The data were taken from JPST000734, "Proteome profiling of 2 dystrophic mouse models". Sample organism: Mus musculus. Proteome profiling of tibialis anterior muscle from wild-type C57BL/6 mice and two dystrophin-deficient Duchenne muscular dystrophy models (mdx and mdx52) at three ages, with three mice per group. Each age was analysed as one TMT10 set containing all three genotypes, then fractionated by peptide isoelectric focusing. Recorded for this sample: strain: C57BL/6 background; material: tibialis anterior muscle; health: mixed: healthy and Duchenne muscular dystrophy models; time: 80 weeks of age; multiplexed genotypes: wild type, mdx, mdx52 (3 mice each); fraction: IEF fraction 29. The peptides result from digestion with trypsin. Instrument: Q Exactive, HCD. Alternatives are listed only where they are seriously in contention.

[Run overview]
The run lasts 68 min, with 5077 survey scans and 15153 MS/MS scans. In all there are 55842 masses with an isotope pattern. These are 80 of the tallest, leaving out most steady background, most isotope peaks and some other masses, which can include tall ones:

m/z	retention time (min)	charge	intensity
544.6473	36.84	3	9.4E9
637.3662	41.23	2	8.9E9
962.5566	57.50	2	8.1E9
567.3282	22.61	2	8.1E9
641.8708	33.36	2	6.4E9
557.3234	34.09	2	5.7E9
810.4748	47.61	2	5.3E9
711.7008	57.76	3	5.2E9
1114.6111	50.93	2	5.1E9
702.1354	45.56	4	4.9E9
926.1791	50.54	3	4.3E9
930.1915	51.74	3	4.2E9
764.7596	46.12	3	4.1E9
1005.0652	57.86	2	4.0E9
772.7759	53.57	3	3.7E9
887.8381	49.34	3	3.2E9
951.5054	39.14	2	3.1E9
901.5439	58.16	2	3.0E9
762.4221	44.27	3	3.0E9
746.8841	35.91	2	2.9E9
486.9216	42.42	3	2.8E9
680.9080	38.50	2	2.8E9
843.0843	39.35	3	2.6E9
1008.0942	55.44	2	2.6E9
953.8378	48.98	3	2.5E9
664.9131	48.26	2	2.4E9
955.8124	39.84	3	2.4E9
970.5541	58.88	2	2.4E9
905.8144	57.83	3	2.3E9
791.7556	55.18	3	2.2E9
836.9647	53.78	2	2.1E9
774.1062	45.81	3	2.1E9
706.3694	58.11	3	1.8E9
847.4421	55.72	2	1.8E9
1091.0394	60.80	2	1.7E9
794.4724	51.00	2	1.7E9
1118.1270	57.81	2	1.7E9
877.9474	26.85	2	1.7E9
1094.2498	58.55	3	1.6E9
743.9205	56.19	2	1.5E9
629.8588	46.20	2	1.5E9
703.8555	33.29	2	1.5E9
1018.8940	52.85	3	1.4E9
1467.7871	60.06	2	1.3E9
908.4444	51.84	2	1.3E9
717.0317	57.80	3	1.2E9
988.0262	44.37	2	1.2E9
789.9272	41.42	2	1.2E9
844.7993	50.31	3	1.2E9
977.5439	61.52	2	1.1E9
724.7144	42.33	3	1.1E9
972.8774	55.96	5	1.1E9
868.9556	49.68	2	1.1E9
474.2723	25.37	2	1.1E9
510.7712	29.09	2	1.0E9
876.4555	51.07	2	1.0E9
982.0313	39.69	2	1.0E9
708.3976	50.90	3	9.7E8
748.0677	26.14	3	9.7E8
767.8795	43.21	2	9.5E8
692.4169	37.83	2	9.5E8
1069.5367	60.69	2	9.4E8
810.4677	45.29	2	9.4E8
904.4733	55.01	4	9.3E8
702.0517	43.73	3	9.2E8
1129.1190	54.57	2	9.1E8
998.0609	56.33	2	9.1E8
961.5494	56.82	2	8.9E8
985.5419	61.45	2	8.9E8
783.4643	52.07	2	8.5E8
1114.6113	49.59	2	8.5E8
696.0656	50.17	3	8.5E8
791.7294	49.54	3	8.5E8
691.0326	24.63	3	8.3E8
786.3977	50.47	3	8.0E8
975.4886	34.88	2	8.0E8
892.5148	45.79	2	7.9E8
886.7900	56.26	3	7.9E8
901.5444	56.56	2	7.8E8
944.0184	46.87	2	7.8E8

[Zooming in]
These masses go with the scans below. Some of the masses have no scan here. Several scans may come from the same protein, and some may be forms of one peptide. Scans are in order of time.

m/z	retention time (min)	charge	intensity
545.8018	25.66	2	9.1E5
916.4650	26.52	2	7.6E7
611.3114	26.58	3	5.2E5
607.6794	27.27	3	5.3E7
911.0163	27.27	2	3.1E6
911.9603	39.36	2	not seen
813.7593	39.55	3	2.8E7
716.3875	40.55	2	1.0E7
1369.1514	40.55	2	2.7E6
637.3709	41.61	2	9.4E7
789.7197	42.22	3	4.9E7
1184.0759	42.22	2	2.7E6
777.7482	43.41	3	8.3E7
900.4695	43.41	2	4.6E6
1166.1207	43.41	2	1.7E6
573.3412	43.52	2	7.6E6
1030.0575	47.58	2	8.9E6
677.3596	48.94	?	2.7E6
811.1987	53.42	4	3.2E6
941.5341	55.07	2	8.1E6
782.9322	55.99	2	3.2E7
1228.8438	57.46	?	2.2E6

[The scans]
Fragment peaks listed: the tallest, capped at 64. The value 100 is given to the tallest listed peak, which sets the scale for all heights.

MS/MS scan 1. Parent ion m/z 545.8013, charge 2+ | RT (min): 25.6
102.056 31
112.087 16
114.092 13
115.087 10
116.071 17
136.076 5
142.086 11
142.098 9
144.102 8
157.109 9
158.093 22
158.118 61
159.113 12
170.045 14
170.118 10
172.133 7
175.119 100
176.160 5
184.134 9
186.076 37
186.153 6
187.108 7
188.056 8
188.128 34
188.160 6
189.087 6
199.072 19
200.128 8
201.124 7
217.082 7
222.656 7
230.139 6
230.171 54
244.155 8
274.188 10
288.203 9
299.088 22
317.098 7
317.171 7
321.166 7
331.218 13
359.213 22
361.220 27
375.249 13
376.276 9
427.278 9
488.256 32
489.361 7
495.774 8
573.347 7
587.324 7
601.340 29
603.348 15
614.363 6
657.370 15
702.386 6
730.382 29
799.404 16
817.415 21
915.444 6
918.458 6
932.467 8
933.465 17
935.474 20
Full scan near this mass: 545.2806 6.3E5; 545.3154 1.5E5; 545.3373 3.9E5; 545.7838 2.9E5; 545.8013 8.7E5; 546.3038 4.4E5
Matched peaks: 102.056 imm E; 112.087 imm R-NH3; 157.109 y1-H2O; 158.093 y1-NH3; 175.119 y1; 230.171 whole tag; 274.188 y2; 331.218 a1; 359.213 b1; 361.220 y3; 488.256 b2; 573.347 a3; 601.340 b3; 603.348 y5; 702.386 a4; 730.382 b4; 799.404 b5-H2O; 817.415 b5
ID: [TMT6plex]-EELESVR, secure
From: Golgb1 protein (Golgb1, B2RWW2)

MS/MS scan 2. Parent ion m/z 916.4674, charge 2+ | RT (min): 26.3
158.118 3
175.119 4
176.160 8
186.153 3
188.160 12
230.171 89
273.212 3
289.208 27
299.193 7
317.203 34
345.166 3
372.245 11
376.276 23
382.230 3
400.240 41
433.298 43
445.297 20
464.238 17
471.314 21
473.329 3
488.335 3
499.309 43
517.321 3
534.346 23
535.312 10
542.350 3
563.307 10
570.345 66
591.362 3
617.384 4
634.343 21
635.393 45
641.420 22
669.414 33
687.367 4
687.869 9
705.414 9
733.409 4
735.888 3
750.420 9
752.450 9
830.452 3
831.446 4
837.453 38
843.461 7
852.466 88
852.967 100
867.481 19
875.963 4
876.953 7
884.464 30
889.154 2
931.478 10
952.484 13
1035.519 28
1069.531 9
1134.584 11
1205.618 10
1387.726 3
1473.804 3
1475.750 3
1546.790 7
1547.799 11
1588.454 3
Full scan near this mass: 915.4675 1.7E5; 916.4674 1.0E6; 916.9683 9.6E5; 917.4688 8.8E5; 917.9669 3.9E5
Matched peaks: 230.171 whole tag; 289.208 a1; 317.203 b1; 376.276 y1; 400.240 b2-CH4SO; 433.298 y2; 464.238 b2; 499.309 b3-CH4SO; 517.321 y3-NH3; 534.346 y3; 535.312 a3; 563.307 b3; 570.345 b4-CH4SO; 617.384 y4-H2O; 634.343 b4; 635.393 y4; 669.414 b5-CH4SO; 705.414 a5; 733.409 b5; 750.420 y5; 837.453 y6; 884.464 precursor-CH4SO^2; 931.478 b7-CH4SO; 952.484 y7; 1035.519 y8-CH4SO; 1134.584 y9-CH4SO; 1205.618 y10-CH4SO
ID: [TMT6plex]-SM[Oxidation]VAVM[Oxidation]DSDTTGK[TMT6plex], secure
From: Calpain small subunit 1 (Capns1, O88456)

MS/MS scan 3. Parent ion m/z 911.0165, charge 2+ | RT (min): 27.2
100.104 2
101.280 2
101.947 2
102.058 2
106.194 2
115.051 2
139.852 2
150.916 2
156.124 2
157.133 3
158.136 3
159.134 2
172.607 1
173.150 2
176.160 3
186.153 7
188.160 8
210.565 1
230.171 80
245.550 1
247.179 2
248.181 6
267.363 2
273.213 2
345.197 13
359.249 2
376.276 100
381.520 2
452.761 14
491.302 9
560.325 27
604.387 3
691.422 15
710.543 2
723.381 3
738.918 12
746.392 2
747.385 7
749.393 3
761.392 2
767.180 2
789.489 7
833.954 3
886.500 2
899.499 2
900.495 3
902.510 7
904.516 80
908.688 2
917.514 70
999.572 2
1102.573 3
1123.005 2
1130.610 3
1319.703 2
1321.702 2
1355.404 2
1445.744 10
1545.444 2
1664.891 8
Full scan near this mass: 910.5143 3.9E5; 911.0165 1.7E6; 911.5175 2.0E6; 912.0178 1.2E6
Matched peaks: 230.171 whole tag; 345.197 b1; 359.249 y1-NH3; 376.276 y1; 491.302 y2; 560.325 internal SK[TMT6plex]D; 604.387 y3; 691.422 y4; 723.381 b9^2; 738.918 y9^2; 789.489 b3; 886.500 b4-H2O; 899.499 y6-H2O; 900.495 y6-NH3; 902.510 precursor-NH3^2; 904.516 b4; 917.514 y6; 1130.610 b6; 1445.744 b9
ID: [TMT6plex]-DSK[TMT6plex]DPESLDK[TMT6plex], secure
From: Microtubule-associated protein (Map4, A0A0G2JFH2)

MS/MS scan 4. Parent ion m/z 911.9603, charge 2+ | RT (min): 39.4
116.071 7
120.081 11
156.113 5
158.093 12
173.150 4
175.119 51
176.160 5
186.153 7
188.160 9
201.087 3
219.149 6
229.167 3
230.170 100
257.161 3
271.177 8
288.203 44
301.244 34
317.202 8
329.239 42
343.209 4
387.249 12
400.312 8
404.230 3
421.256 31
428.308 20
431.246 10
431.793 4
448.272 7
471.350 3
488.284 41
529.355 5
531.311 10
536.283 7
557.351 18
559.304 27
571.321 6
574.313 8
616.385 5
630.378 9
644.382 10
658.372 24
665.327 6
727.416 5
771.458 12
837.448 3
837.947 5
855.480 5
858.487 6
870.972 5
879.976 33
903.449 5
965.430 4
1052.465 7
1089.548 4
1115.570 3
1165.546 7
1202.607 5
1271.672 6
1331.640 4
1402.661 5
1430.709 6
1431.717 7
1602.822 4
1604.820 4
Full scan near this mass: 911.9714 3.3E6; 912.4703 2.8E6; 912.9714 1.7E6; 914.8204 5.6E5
Matched peaks: 120.081 imm F; 158.093 y1-NH3; 175.119 y1; 230.170 whole tag; 257.161 y2-NH3; 317.202 b1; 404.230 y3-NH3; 421.256 y3; 431.246 b2; 531.311 a3; 536.283 y4; 559.304 b3; 630.378 a4; 658.372 b4; 665.327 y5; 771.458 b5; 858.487 b6; 903.449 precursor-NH3^2; 965.430 y8; 1052.465 y9; 1165.546 y10; 1402.661 b11
ID: [TMT6plex]-SNQVLSGNEEDFVR, secure
From: Interleukin-6 receptor subunit beta (Il6st, Q00560)

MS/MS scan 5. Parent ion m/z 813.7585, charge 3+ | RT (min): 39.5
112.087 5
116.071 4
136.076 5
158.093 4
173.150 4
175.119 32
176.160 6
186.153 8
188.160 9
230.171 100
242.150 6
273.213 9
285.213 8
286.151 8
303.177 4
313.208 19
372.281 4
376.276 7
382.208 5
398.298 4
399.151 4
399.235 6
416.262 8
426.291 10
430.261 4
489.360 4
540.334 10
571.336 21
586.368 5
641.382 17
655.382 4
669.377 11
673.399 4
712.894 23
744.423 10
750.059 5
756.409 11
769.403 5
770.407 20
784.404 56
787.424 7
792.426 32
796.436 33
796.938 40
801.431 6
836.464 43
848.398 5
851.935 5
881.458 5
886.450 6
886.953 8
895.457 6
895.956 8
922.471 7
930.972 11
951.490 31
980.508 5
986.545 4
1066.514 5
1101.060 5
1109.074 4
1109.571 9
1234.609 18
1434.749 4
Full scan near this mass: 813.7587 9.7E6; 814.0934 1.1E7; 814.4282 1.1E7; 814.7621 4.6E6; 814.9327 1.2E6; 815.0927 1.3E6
Matched peaks: 112.087 imm R-NH3; 136.076 imm Y; 158.093 y1-NH3; 175.119 y1; 230.171 whole tag; 286.151 y2-NH3; 303.177 y2; 399.151 internal PADD; 399.235 y3-NH3; 416.262 y3; 426.291 b2-CH4SO; 540.334 b3-CH4SO; 586.368 y5; 641.382 internal DK[TMT6plex]PA; 655.382 y6-H2O; 669.377 b4-CH4SO; 673.399 y6; 784.404 b5-CH4SO; 787.424 y12-H2O^2; 792.426 precursor-CH4SO^3; 796.436 y12^2; 796.938 y12^2 isotope; 836.464 y7; 848.398 b5; 951.490 y8; 1066.514 y9; 1234.609 y11
ID: [TMT6plex]-M[Oxidation]LNEDK[TMT6plex]PADDYSAVLQR, secure
From: Sarcalumenin (Srl, Q7TQ48)

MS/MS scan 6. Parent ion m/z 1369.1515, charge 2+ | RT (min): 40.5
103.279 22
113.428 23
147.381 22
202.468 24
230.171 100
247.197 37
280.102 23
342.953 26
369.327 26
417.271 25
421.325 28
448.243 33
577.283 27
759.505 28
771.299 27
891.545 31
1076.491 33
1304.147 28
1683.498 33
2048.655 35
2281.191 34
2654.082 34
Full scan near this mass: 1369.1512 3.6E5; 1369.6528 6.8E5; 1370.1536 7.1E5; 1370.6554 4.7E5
Matched peaks: 230.171 whole tag; 448.243 b1; 577.283 b2; 759.505 y4; 1076.491 b7
ID: [TMT6plex]-W[Dioxidation]EQGQADYM[Oxidation]GADSFDNIK[TMT6plex]R, uncertain
From: Glycogenin-1 (Gyg1, Q9R062), if the peptide is right

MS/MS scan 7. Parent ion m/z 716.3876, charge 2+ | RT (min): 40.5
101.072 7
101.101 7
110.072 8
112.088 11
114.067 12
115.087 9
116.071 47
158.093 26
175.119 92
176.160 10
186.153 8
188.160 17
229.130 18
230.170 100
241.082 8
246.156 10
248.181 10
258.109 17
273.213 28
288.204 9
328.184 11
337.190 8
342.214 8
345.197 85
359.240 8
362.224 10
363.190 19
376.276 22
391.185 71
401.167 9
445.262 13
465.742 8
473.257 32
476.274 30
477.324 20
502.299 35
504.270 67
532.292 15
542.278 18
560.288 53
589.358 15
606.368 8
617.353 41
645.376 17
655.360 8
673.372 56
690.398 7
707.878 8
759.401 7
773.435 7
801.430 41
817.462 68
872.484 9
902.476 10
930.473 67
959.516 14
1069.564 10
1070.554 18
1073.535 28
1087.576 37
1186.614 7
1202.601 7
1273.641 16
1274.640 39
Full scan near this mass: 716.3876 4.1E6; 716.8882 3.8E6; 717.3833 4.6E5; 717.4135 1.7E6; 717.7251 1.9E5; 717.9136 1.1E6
Matched peaks: 101.072 imm Q; 112.088 imm R-NH3; 158.093 y1-NH3; 175.119 y1; 229.130 y2-NH3; 230.170 whole tag; 246.156 y2; 258.109 internal QE; 328.184 internal E[Methyl]LA; 342.214 y3-NH3; 345.197 b1; 359.240 y3; 401.167 internal QEE[Methyl]; 445.262 a2; 473.257 b2; 502.299 y4; 532.292 a3; 542.278 b3-H2O; 560.288 b3; 645.376 a4; 655.360 b4-H2O; 673.372 b4; 707.878 precursor-NH3^2; 759.401 y6; 773.435 a5; 801.430 b5; 872.484 y7; 902.476 a6; 930.473 b6; 959.516 y8; 1069.564 y9-H2O; 1070.554 y9-NH3; 1073.535 b7; 1087.576 y9; 1186.614 b8
ID: [TMT6plex]-DQSLQEE[Methyl]LAR, probable
From: Alpha-actinin-2 (Actn2, Q9JI91)

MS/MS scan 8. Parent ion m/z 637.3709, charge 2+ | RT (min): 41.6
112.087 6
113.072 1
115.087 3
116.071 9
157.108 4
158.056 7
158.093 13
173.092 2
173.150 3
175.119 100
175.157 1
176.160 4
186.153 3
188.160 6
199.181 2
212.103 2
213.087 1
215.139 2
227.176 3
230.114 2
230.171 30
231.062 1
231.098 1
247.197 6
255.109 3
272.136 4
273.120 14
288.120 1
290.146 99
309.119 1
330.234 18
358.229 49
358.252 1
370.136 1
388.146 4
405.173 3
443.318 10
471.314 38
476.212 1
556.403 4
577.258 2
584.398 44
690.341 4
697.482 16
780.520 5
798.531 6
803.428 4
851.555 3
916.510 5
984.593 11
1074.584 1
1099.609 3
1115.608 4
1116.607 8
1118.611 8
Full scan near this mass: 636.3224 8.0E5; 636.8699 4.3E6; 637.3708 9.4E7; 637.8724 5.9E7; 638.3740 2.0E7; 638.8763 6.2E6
Matched peaks: 112.087 imm R-NH3; 157.108 y1-H2O; 158.093 y1-NH3; 173.092 internal TA; 175.119 y1; 199.181 internal LL-CO; 215.139 internal LT; 227.176 internal LL; 230.171 whole tag; 231.062 internal DD; 272.136 y2-H2O; 273.120 y2-NH3; 288.120 internal TAD; 290.146 y2; 330.234 a1; 358.229 b1; 388.146 y3-NH3; 405.173 y3; 443.318 a2; 471.314 b2; 476.212 y4; 556.403 a3; 577.258 y5; 584.398 b3; 690.341 y6; 697.482 b4; 780.520 b5-H2O; 798.531 b5; 803.428 y7; 851.555 b6-H2O; 916.510 y8; 984.593 b7
ID: [TMT6plex]-QLLLTADDR, secure
From: Fructose-bisphosphate aldolase A (Aldoa, P05064)

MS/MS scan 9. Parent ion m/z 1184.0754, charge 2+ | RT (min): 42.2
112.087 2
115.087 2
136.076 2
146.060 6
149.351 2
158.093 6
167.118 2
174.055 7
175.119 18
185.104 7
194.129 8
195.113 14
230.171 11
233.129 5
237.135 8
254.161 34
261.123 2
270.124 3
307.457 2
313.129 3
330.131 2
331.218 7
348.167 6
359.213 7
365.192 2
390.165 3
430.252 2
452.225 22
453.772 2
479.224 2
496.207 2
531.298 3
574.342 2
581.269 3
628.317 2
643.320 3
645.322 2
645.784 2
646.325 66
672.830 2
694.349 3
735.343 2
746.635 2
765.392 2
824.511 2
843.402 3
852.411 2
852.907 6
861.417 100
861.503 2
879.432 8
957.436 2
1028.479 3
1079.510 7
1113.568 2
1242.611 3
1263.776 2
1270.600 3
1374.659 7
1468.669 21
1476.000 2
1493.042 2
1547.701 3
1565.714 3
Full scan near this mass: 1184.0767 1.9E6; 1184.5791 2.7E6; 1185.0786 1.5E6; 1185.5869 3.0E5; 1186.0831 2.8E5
Matched peaks: 112.087 imm R-NH3; 136.076 imm Y; 158.093 y1-NH3; 175.119 y1; 230.171 whole tag; 233.129 internal PY-CO; 254.161 internal PR; 261.123 internal PY; 330.131 internal EAE; 331.218 a1; 348.167 y2-NH3; 359.213 b1; 365.192 y2; 390.165 internal PYE; 430.252 b2; 452.225 y3; 531.298 b3; 581.269 y4; 628.317 b4-H2O; 643.320 internal PRPYE; 646.325 b4; 694.349 y5; 765.392 y6; 852.411 y14-H2O^2; 852.907 y14-NH3^2; 861.417 y14^2; 879.432 y7; 1079.510 y9; 1468.669 y12
ID: [TMT6plex]-EATDPRPYEAENAIESW[Trp->Kynurenin]R, probable
From: F-actin-capping protein subunit alpha-2 (Capza2, P47754)

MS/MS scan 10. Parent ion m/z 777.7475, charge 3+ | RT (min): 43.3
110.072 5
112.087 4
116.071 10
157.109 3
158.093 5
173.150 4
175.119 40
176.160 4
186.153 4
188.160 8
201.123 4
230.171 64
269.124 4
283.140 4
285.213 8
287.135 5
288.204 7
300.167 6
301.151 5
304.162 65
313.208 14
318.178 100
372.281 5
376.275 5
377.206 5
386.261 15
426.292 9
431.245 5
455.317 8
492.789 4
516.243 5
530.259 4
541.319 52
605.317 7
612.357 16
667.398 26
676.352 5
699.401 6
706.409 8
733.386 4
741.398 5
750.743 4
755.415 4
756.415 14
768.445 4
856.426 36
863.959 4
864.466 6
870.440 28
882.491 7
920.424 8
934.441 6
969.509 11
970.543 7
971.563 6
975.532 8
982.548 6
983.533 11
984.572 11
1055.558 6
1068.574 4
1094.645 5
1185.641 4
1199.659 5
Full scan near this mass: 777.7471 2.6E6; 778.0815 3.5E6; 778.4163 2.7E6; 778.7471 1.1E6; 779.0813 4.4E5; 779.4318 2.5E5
Matched peaks: 112.087 imm R-NH3; 157.109 y1-H2O; 158.093 y1-NH3; 175.119 y1; 230.171 whole tag; 300.167 y2-H2O; 301.151 y2-NH3; 318.178 y2; 377.206 b1; 426.292 b2-CH4SO; 492.789 y6^2; 530.259 y4; 541.319 b3-CH4SO; 605.317 b3; 612.357 b4-CH4SO; 667.398 internal PK[TMT6plex]PD; 676.352 b4; 706.409 y10^2; 741.398 b5-CH4SO; 755.415 y11-NH3^2; 756.415 precursor-CH4SO^3; 856.426 b6-CH4SO; 863.959 y13^2; 864.466 y13^2 isotope; 920.424 b6; 969.509 y15-NH3^2; 984.572 y6; 1068.574 b8-CH4SO; 1199.659 y8
ID: [TMT6plex]-M[Oxidation]LDAEDIVNTPK[TMT6plex]PDE[Methyl]R, probable
From: Alpha-actinin-2 (Actn2, Q9JI91)

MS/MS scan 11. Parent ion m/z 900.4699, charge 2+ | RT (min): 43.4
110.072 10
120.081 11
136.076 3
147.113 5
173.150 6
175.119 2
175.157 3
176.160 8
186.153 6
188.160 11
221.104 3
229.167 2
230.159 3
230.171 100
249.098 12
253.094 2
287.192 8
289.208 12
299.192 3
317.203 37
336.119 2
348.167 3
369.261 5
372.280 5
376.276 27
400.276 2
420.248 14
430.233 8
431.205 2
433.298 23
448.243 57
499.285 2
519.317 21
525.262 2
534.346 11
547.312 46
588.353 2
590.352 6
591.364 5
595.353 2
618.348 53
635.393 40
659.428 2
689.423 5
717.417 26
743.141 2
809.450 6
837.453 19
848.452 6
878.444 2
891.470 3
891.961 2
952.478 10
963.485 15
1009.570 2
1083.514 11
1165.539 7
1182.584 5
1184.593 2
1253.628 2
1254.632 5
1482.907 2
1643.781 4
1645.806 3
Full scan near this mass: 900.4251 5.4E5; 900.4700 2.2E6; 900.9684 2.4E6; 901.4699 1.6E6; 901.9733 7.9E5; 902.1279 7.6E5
Compared with scan 2, the neutral mass is about 31.99 Da lighter. Recurring here: scan 2's b1, y1, y2, y3, y4, y6 and y7.
Matched peaks: 230.171 whole tag; 289.208 a1; 317.203 b1; 376.276 y1; 420.248 a2; 430.233 b2-H2O; 433.298 y2; 448.243 b2; 519.317 a3; 534.346 y3; 547.312 b3; 590.352 a4; 618.348 b4; 635.393 y4; 689.423 a5; 717.417 b5; 837.453 y6; 848.452 b6; 891.470 precursor-H2O^2; 891.961 precursor-NH3^2; 952.478 y7; 963.485 b7; 1083.514 y8; 1165.539 b9; 1182.584 y9; 1253.628 y10
ID: [TMT6plex]-SMVAVMDSDTTGK[TMT6plex], secure
From: Calpain small subunit 1 (Capns1, O88456)

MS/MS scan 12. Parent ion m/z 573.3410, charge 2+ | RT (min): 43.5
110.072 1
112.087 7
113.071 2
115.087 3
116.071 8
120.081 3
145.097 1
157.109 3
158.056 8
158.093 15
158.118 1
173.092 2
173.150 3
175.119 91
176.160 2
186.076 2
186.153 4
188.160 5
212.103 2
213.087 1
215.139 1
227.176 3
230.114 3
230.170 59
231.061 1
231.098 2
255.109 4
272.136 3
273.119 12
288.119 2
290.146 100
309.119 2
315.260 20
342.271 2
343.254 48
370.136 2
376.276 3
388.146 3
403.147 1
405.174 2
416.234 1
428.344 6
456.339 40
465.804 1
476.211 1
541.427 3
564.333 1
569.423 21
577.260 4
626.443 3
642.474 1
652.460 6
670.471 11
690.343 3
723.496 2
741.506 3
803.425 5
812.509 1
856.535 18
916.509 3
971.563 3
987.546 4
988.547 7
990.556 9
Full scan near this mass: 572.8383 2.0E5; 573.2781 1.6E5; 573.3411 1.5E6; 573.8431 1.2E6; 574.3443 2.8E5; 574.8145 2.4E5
Compared with scan 8, the neutral mass is about 128.06 Da lighter. Shared peaks include that scan's y1, y2, y3, y4, y5, y6 and y7. Shifted by that mass: scan 8's b2 to 343.254 (b1 here), b3 to 456.339 (b2 here), b4 to 569.423 (b3 here), b5 to 670.471 (b4 here), b7 to 856.535 (b6 here).
Matched peaks: 112.087 imm R-NH3; 145.097 internal TA-CO; 157.109 y1-H2O; 158.093 y1-NH3; 173.092 internal TA; 175.119 y1; 215.139 internal LT; 227.176 internal LL; 230.170 whole tag; 231.061 internal DD; 272.136 y2-H2O; 273.119 y2-NH3; 288.119 internal TAD; 290.146 y2; 315.260 a1; 343.254 b1; 388.146 y3-NH3; 403.147 internal TADD; 405.174 y3; 428.344 a2; 456.339 b2; 476.211 y4; 541.427 a3; 564.333 precursor-H2O^2; 569.423 b3; 577.260 y5; 642.474 a4; 652.460 b4-H2O; 670.471 b4; 690.343 y6; 723.496 b5-H2O; 741.506 b5; 803.425 y7; 856.535 b6; 971.563 b7
ID: [TMT6plex]-LLLTADDR, secure
From: Fructose-bisphosphate aldolase A (Aldoa, P05064)

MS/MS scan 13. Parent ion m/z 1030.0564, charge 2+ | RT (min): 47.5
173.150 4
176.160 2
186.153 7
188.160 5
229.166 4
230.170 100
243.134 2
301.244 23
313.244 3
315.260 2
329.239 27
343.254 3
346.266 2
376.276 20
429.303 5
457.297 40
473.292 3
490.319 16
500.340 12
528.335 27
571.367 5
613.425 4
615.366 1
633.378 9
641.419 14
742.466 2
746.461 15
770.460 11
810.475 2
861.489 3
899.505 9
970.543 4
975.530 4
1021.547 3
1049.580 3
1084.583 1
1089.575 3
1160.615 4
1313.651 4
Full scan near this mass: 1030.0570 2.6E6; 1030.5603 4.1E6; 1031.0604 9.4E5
Matched peaks: 230.170 whole tag; 243.134 internal LE; 301.244 a1; 329.239 b1; 376.276 y1; 429.303 a2; 457.297 b2; 473.292 y2-NH3; 490.319 y2; 500.340 a3; 528.335 b3; 613.425 a4; 615.366 y3-H2O; 633.378 y3; 641.419 b4; 742.466 a5; 746.461 y4; 770.460 b5; 861.489 y5; 899.505 b6; 970.543 b7; 975.530 y6; 1021.547 precursor-NH3^2; 1084.583 b8; 1089.575 y7; 1160.615 y8; 1313.651 b10
ID: [TMT6plex]-VQALEEANNDLE[Methyl]NK[TMT6plex], probable
From: Keratin, type I cytoskeletal 9 (KRT9, P35527, Homo sapiens) (or a close relative), a common contaminant

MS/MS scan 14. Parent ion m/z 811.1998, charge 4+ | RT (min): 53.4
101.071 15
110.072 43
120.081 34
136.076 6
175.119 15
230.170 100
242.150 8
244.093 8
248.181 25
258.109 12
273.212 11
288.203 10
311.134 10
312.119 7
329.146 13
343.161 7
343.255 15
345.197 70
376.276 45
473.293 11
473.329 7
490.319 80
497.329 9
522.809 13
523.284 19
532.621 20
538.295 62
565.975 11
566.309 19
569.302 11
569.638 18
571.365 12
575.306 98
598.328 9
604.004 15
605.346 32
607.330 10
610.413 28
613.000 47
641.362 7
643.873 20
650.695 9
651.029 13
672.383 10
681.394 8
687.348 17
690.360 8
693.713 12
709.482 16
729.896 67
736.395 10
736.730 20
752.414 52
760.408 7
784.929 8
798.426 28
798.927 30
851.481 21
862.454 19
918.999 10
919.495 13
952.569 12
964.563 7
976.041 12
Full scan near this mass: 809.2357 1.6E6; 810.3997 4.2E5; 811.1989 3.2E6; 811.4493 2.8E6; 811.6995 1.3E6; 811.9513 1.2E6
Matched peaks: 101.071 imm Q; 110.072 imm H; 120.081 imm F; 230.170 whole tag; 242.150 internal QL; 258.109 internal QE; 311.134 internal QEA-H2O; 329.146 internal QEA; 343.161 internal NID; 345.197 b1; 376.276 y1; 473.293 y2-NH3; 490.319 y2; 522.809 b5^2; 532.621 b10^3; 575.306 b11^3; 605.346 y3; 613.000 b12^3; 643.873 b7^2; 650.695 b13^3; 651.029 b13^3 isotope; 672.383 b8^2; 687.348 b4; 729.896 b9^2; 736.395 b15^3; 736.730 b15^3 isotope; 752.414 y4; 798.426 b10^2; 798.927 b10^2 isotope; 851.481 y5; 862.454 b11^2; 918.999 b12^2; 919.495 b12^2 isotope; 964.563 y6
ID: [TMT6plex]-N[Deamidated]NIDK[TMT6plex]LEGDHQLIQEALVFDNK[TMT6plex], probable
From: Alpha-actinin-2 (Actn2, Q9JI91)

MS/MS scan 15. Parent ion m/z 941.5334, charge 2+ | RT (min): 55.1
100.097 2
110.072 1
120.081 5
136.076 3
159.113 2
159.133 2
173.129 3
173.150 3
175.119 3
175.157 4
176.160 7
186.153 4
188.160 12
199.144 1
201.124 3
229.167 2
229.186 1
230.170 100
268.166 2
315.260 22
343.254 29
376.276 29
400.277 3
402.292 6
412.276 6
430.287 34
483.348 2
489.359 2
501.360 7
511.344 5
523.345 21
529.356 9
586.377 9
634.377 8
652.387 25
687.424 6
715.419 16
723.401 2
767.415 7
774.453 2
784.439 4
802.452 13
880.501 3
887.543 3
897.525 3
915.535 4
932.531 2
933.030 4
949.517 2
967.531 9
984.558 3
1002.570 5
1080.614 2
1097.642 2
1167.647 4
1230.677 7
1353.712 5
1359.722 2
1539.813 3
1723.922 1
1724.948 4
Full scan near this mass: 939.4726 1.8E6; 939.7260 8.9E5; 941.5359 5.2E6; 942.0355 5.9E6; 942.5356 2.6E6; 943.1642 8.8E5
Matched peaks: 120.081 imm F; 173.129 internal SI-CO; 201.124 internal SI; 230.170 whole tag; 315.260 a1; 343.254 b1; 376.276 y1; 402.292 a2; 412.276 b2-H2O; 430.287 b2; 501.360 a3; 511.344 b3-H2O; 523.345 y2; 529.356 b3; 586.377 b4; 634.377 y3-H2O; 652.387 y3; 687.424 a5; 715.419 b5; 767.415 y4; 774.453 a6; 784.439 b6-H2O; 802.452 b6; 880.501 y5; 887.543 a7; 897.525 b7-H2O; 915.535 b7; 932.531 precursor-H2O^2; 933.030 precursor-H2O^2 isotope; 949.517 y6-H2O; 967.531 y6; 984.558 b8-H2O; 1002.570 b8; 1080.614 y7; 1097.642 b9-H2O; 1167.647 y8; 1230.677 b10; 1353.712 y10; 1359.722 b11; 1539.813 y12
ID: [TMT6plex]-LSVGESISLDEFK[TMT6plex], secure
From: Calcium uptake protein 2, mitochondrial (Micu2, Q8CD10)

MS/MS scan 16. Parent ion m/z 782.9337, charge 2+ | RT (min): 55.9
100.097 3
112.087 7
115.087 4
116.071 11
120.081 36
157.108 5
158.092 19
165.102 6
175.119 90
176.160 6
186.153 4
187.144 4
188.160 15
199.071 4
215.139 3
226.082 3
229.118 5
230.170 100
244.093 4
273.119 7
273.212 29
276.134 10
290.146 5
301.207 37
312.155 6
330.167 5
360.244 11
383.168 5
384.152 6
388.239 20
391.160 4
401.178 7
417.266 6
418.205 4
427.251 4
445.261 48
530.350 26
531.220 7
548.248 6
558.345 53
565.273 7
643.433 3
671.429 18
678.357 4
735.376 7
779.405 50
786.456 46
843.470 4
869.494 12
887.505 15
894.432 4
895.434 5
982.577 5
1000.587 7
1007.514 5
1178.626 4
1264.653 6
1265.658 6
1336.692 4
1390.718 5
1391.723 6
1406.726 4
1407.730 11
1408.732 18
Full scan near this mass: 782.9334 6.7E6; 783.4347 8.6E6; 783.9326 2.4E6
Matched peaks: 112.087 imm R-NH3; 120.081 imm F; 157.108 y1-H2O; 158.092 y1-NH3; 175.119 y1; 187.144 internal TL-CO; 215.139 internal TL; 229.118 internal ID; 230.170 whole tag; 244.093 internal QD; 273.119 y2-NH3; 273.212 a1; 276.134 internal FQ; 290.146 y2; 301.207 b1; 312.155 internal IDT-H2O; 330.167 internal IDT; 360.244 a2; 388.239 b2; 391.160 internal FQD; 401.178 y3-NH3; 417.266 a3; 418.205 y3; 427.251 b3-H2O; 445.261 b3; 530.350 a4; 548.248 y4-NH3; 558.345 b4; 565.273 y4; 643.433 a5; 671.429 b5; 678.357 y5; 779.405 y6; 786.456 b6; 869.494 b7-H2O; 887.505 b7; 894.432 y7; 895.434 y7 isotope; 982.577 b8-H2O; 1000.587 b8; 1007.514 y8; 1264.653 y11; 1265.658 y11 isotope
ID: [TMT6plex]-ASGIIDTLFQDR, secure
From: Clusterin (Clu, Q06890)

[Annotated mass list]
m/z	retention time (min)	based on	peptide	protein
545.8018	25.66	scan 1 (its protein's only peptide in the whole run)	[TMT6plex]-EELESVR	Golgb1 (rests on one peptide)
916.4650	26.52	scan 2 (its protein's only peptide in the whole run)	[TMT6plex]-SM[Oxidation]VAVM[Oxidation]DSDTTGK[TMT6plex]	Capns1 (rests on one peptide)
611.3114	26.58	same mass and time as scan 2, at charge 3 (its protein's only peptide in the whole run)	[TMT6plex]-SM[Oxidation]VAVM[Oxidation]DSDTTGK[TMT6plex]	Capns1 (rests on one peptide)
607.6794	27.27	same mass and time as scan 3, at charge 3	[TMT6plex]-DSK[TMT6plex]DPESLDK[TMT6plex]	Map4
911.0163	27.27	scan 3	[TMT6plex]-DSK[TMT6plex]DPESLDK[TMT6plex]	Map4
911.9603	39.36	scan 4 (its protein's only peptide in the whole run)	[TMT6plex]-SNQVLSGNEEDFVR	Il6st (rests on one peptide)
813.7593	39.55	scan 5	[TMT6plex]-M[Oxidation]LNEDK[TMT6plex]PADDYSAVLQR	Srl
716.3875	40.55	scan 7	[TMT6plex]-DQSLQEE[Methyl]LAR	Actn2
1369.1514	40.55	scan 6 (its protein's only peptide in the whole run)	[TMT6plex]-W[Dioxidation]EQGQADYM[Oxidation]GADSFDNIK[TMT6plex]R (only a guess)	Gyg1, if the peptide is right (rests on one peptide)
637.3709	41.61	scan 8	[TMT6plex]-QLLLTADDR	Aldoa
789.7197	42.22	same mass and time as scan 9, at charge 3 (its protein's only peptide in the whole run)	[TMT6plex]-EATDPRPYEAENAIESW[Trp->Kynurenin]R	Capza2 (rests on one peptide)
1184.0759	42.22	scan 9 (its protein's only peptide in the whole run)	[TMT6plex]-EATDPRPYEAENAIESW[Trp->Kynurenin]R	Capza2 (rests on one peptide)
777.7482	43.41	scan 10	[TMT6plex]-M[Oxidation]LDAEDIVNTPK[TMT6plex]PDE[Methyl]R	Actn2
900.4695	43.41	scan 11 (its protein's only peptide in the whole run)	[TMT6plex]-SMVAVMDSDTTGK[TMT6plex]	Capns1 (rests on one peptide)
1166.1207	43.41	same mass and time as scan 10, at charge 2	[TMT6plex]-M[Oxidation]LDAEDIVNTPK[TMT6plex]PDE[Methyl]R	Actn2
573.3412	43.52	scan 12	[TMT6plex]-LLLTADDR	Aldoa
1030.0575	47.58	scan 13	[TMT6plex]-VQALEEANNDLE[Methyl]NK[TMT6plex]	KRT9 of Homo sapiens (or a close relative), a contaminant
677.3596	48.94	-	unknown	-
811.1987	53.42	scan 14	[TMT6plex]-N[Deamidated]NIDK[TMT6plex]LEGDHQLIQEALVFDNK[TMT6plex]	Actn2
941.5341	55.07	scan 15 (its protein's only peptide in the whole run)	[TMT6plex]-LSVGESISLDEFK[TMT6plex]	Micu2 (rests on one peptide)
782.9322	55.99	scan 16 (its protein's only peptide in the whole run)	[TMT6plex]-ASGIIDTLFQDR	Clu (rests on one peptide)
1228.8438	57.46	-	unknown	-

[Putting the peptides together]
- Scans 7, 10 and 14: 3 peptides of Alpha-actinin-2 (Actn2, Q9JI91). These scans cover residues 228-243, 622-631 and 690-711 of its 894 residues.
- Scans 8 and 12: 2 peptides of Fructose-bisphosphate aldolase A (Aldoa, P05064). These scans cover residues 61-69 of its 364 residues.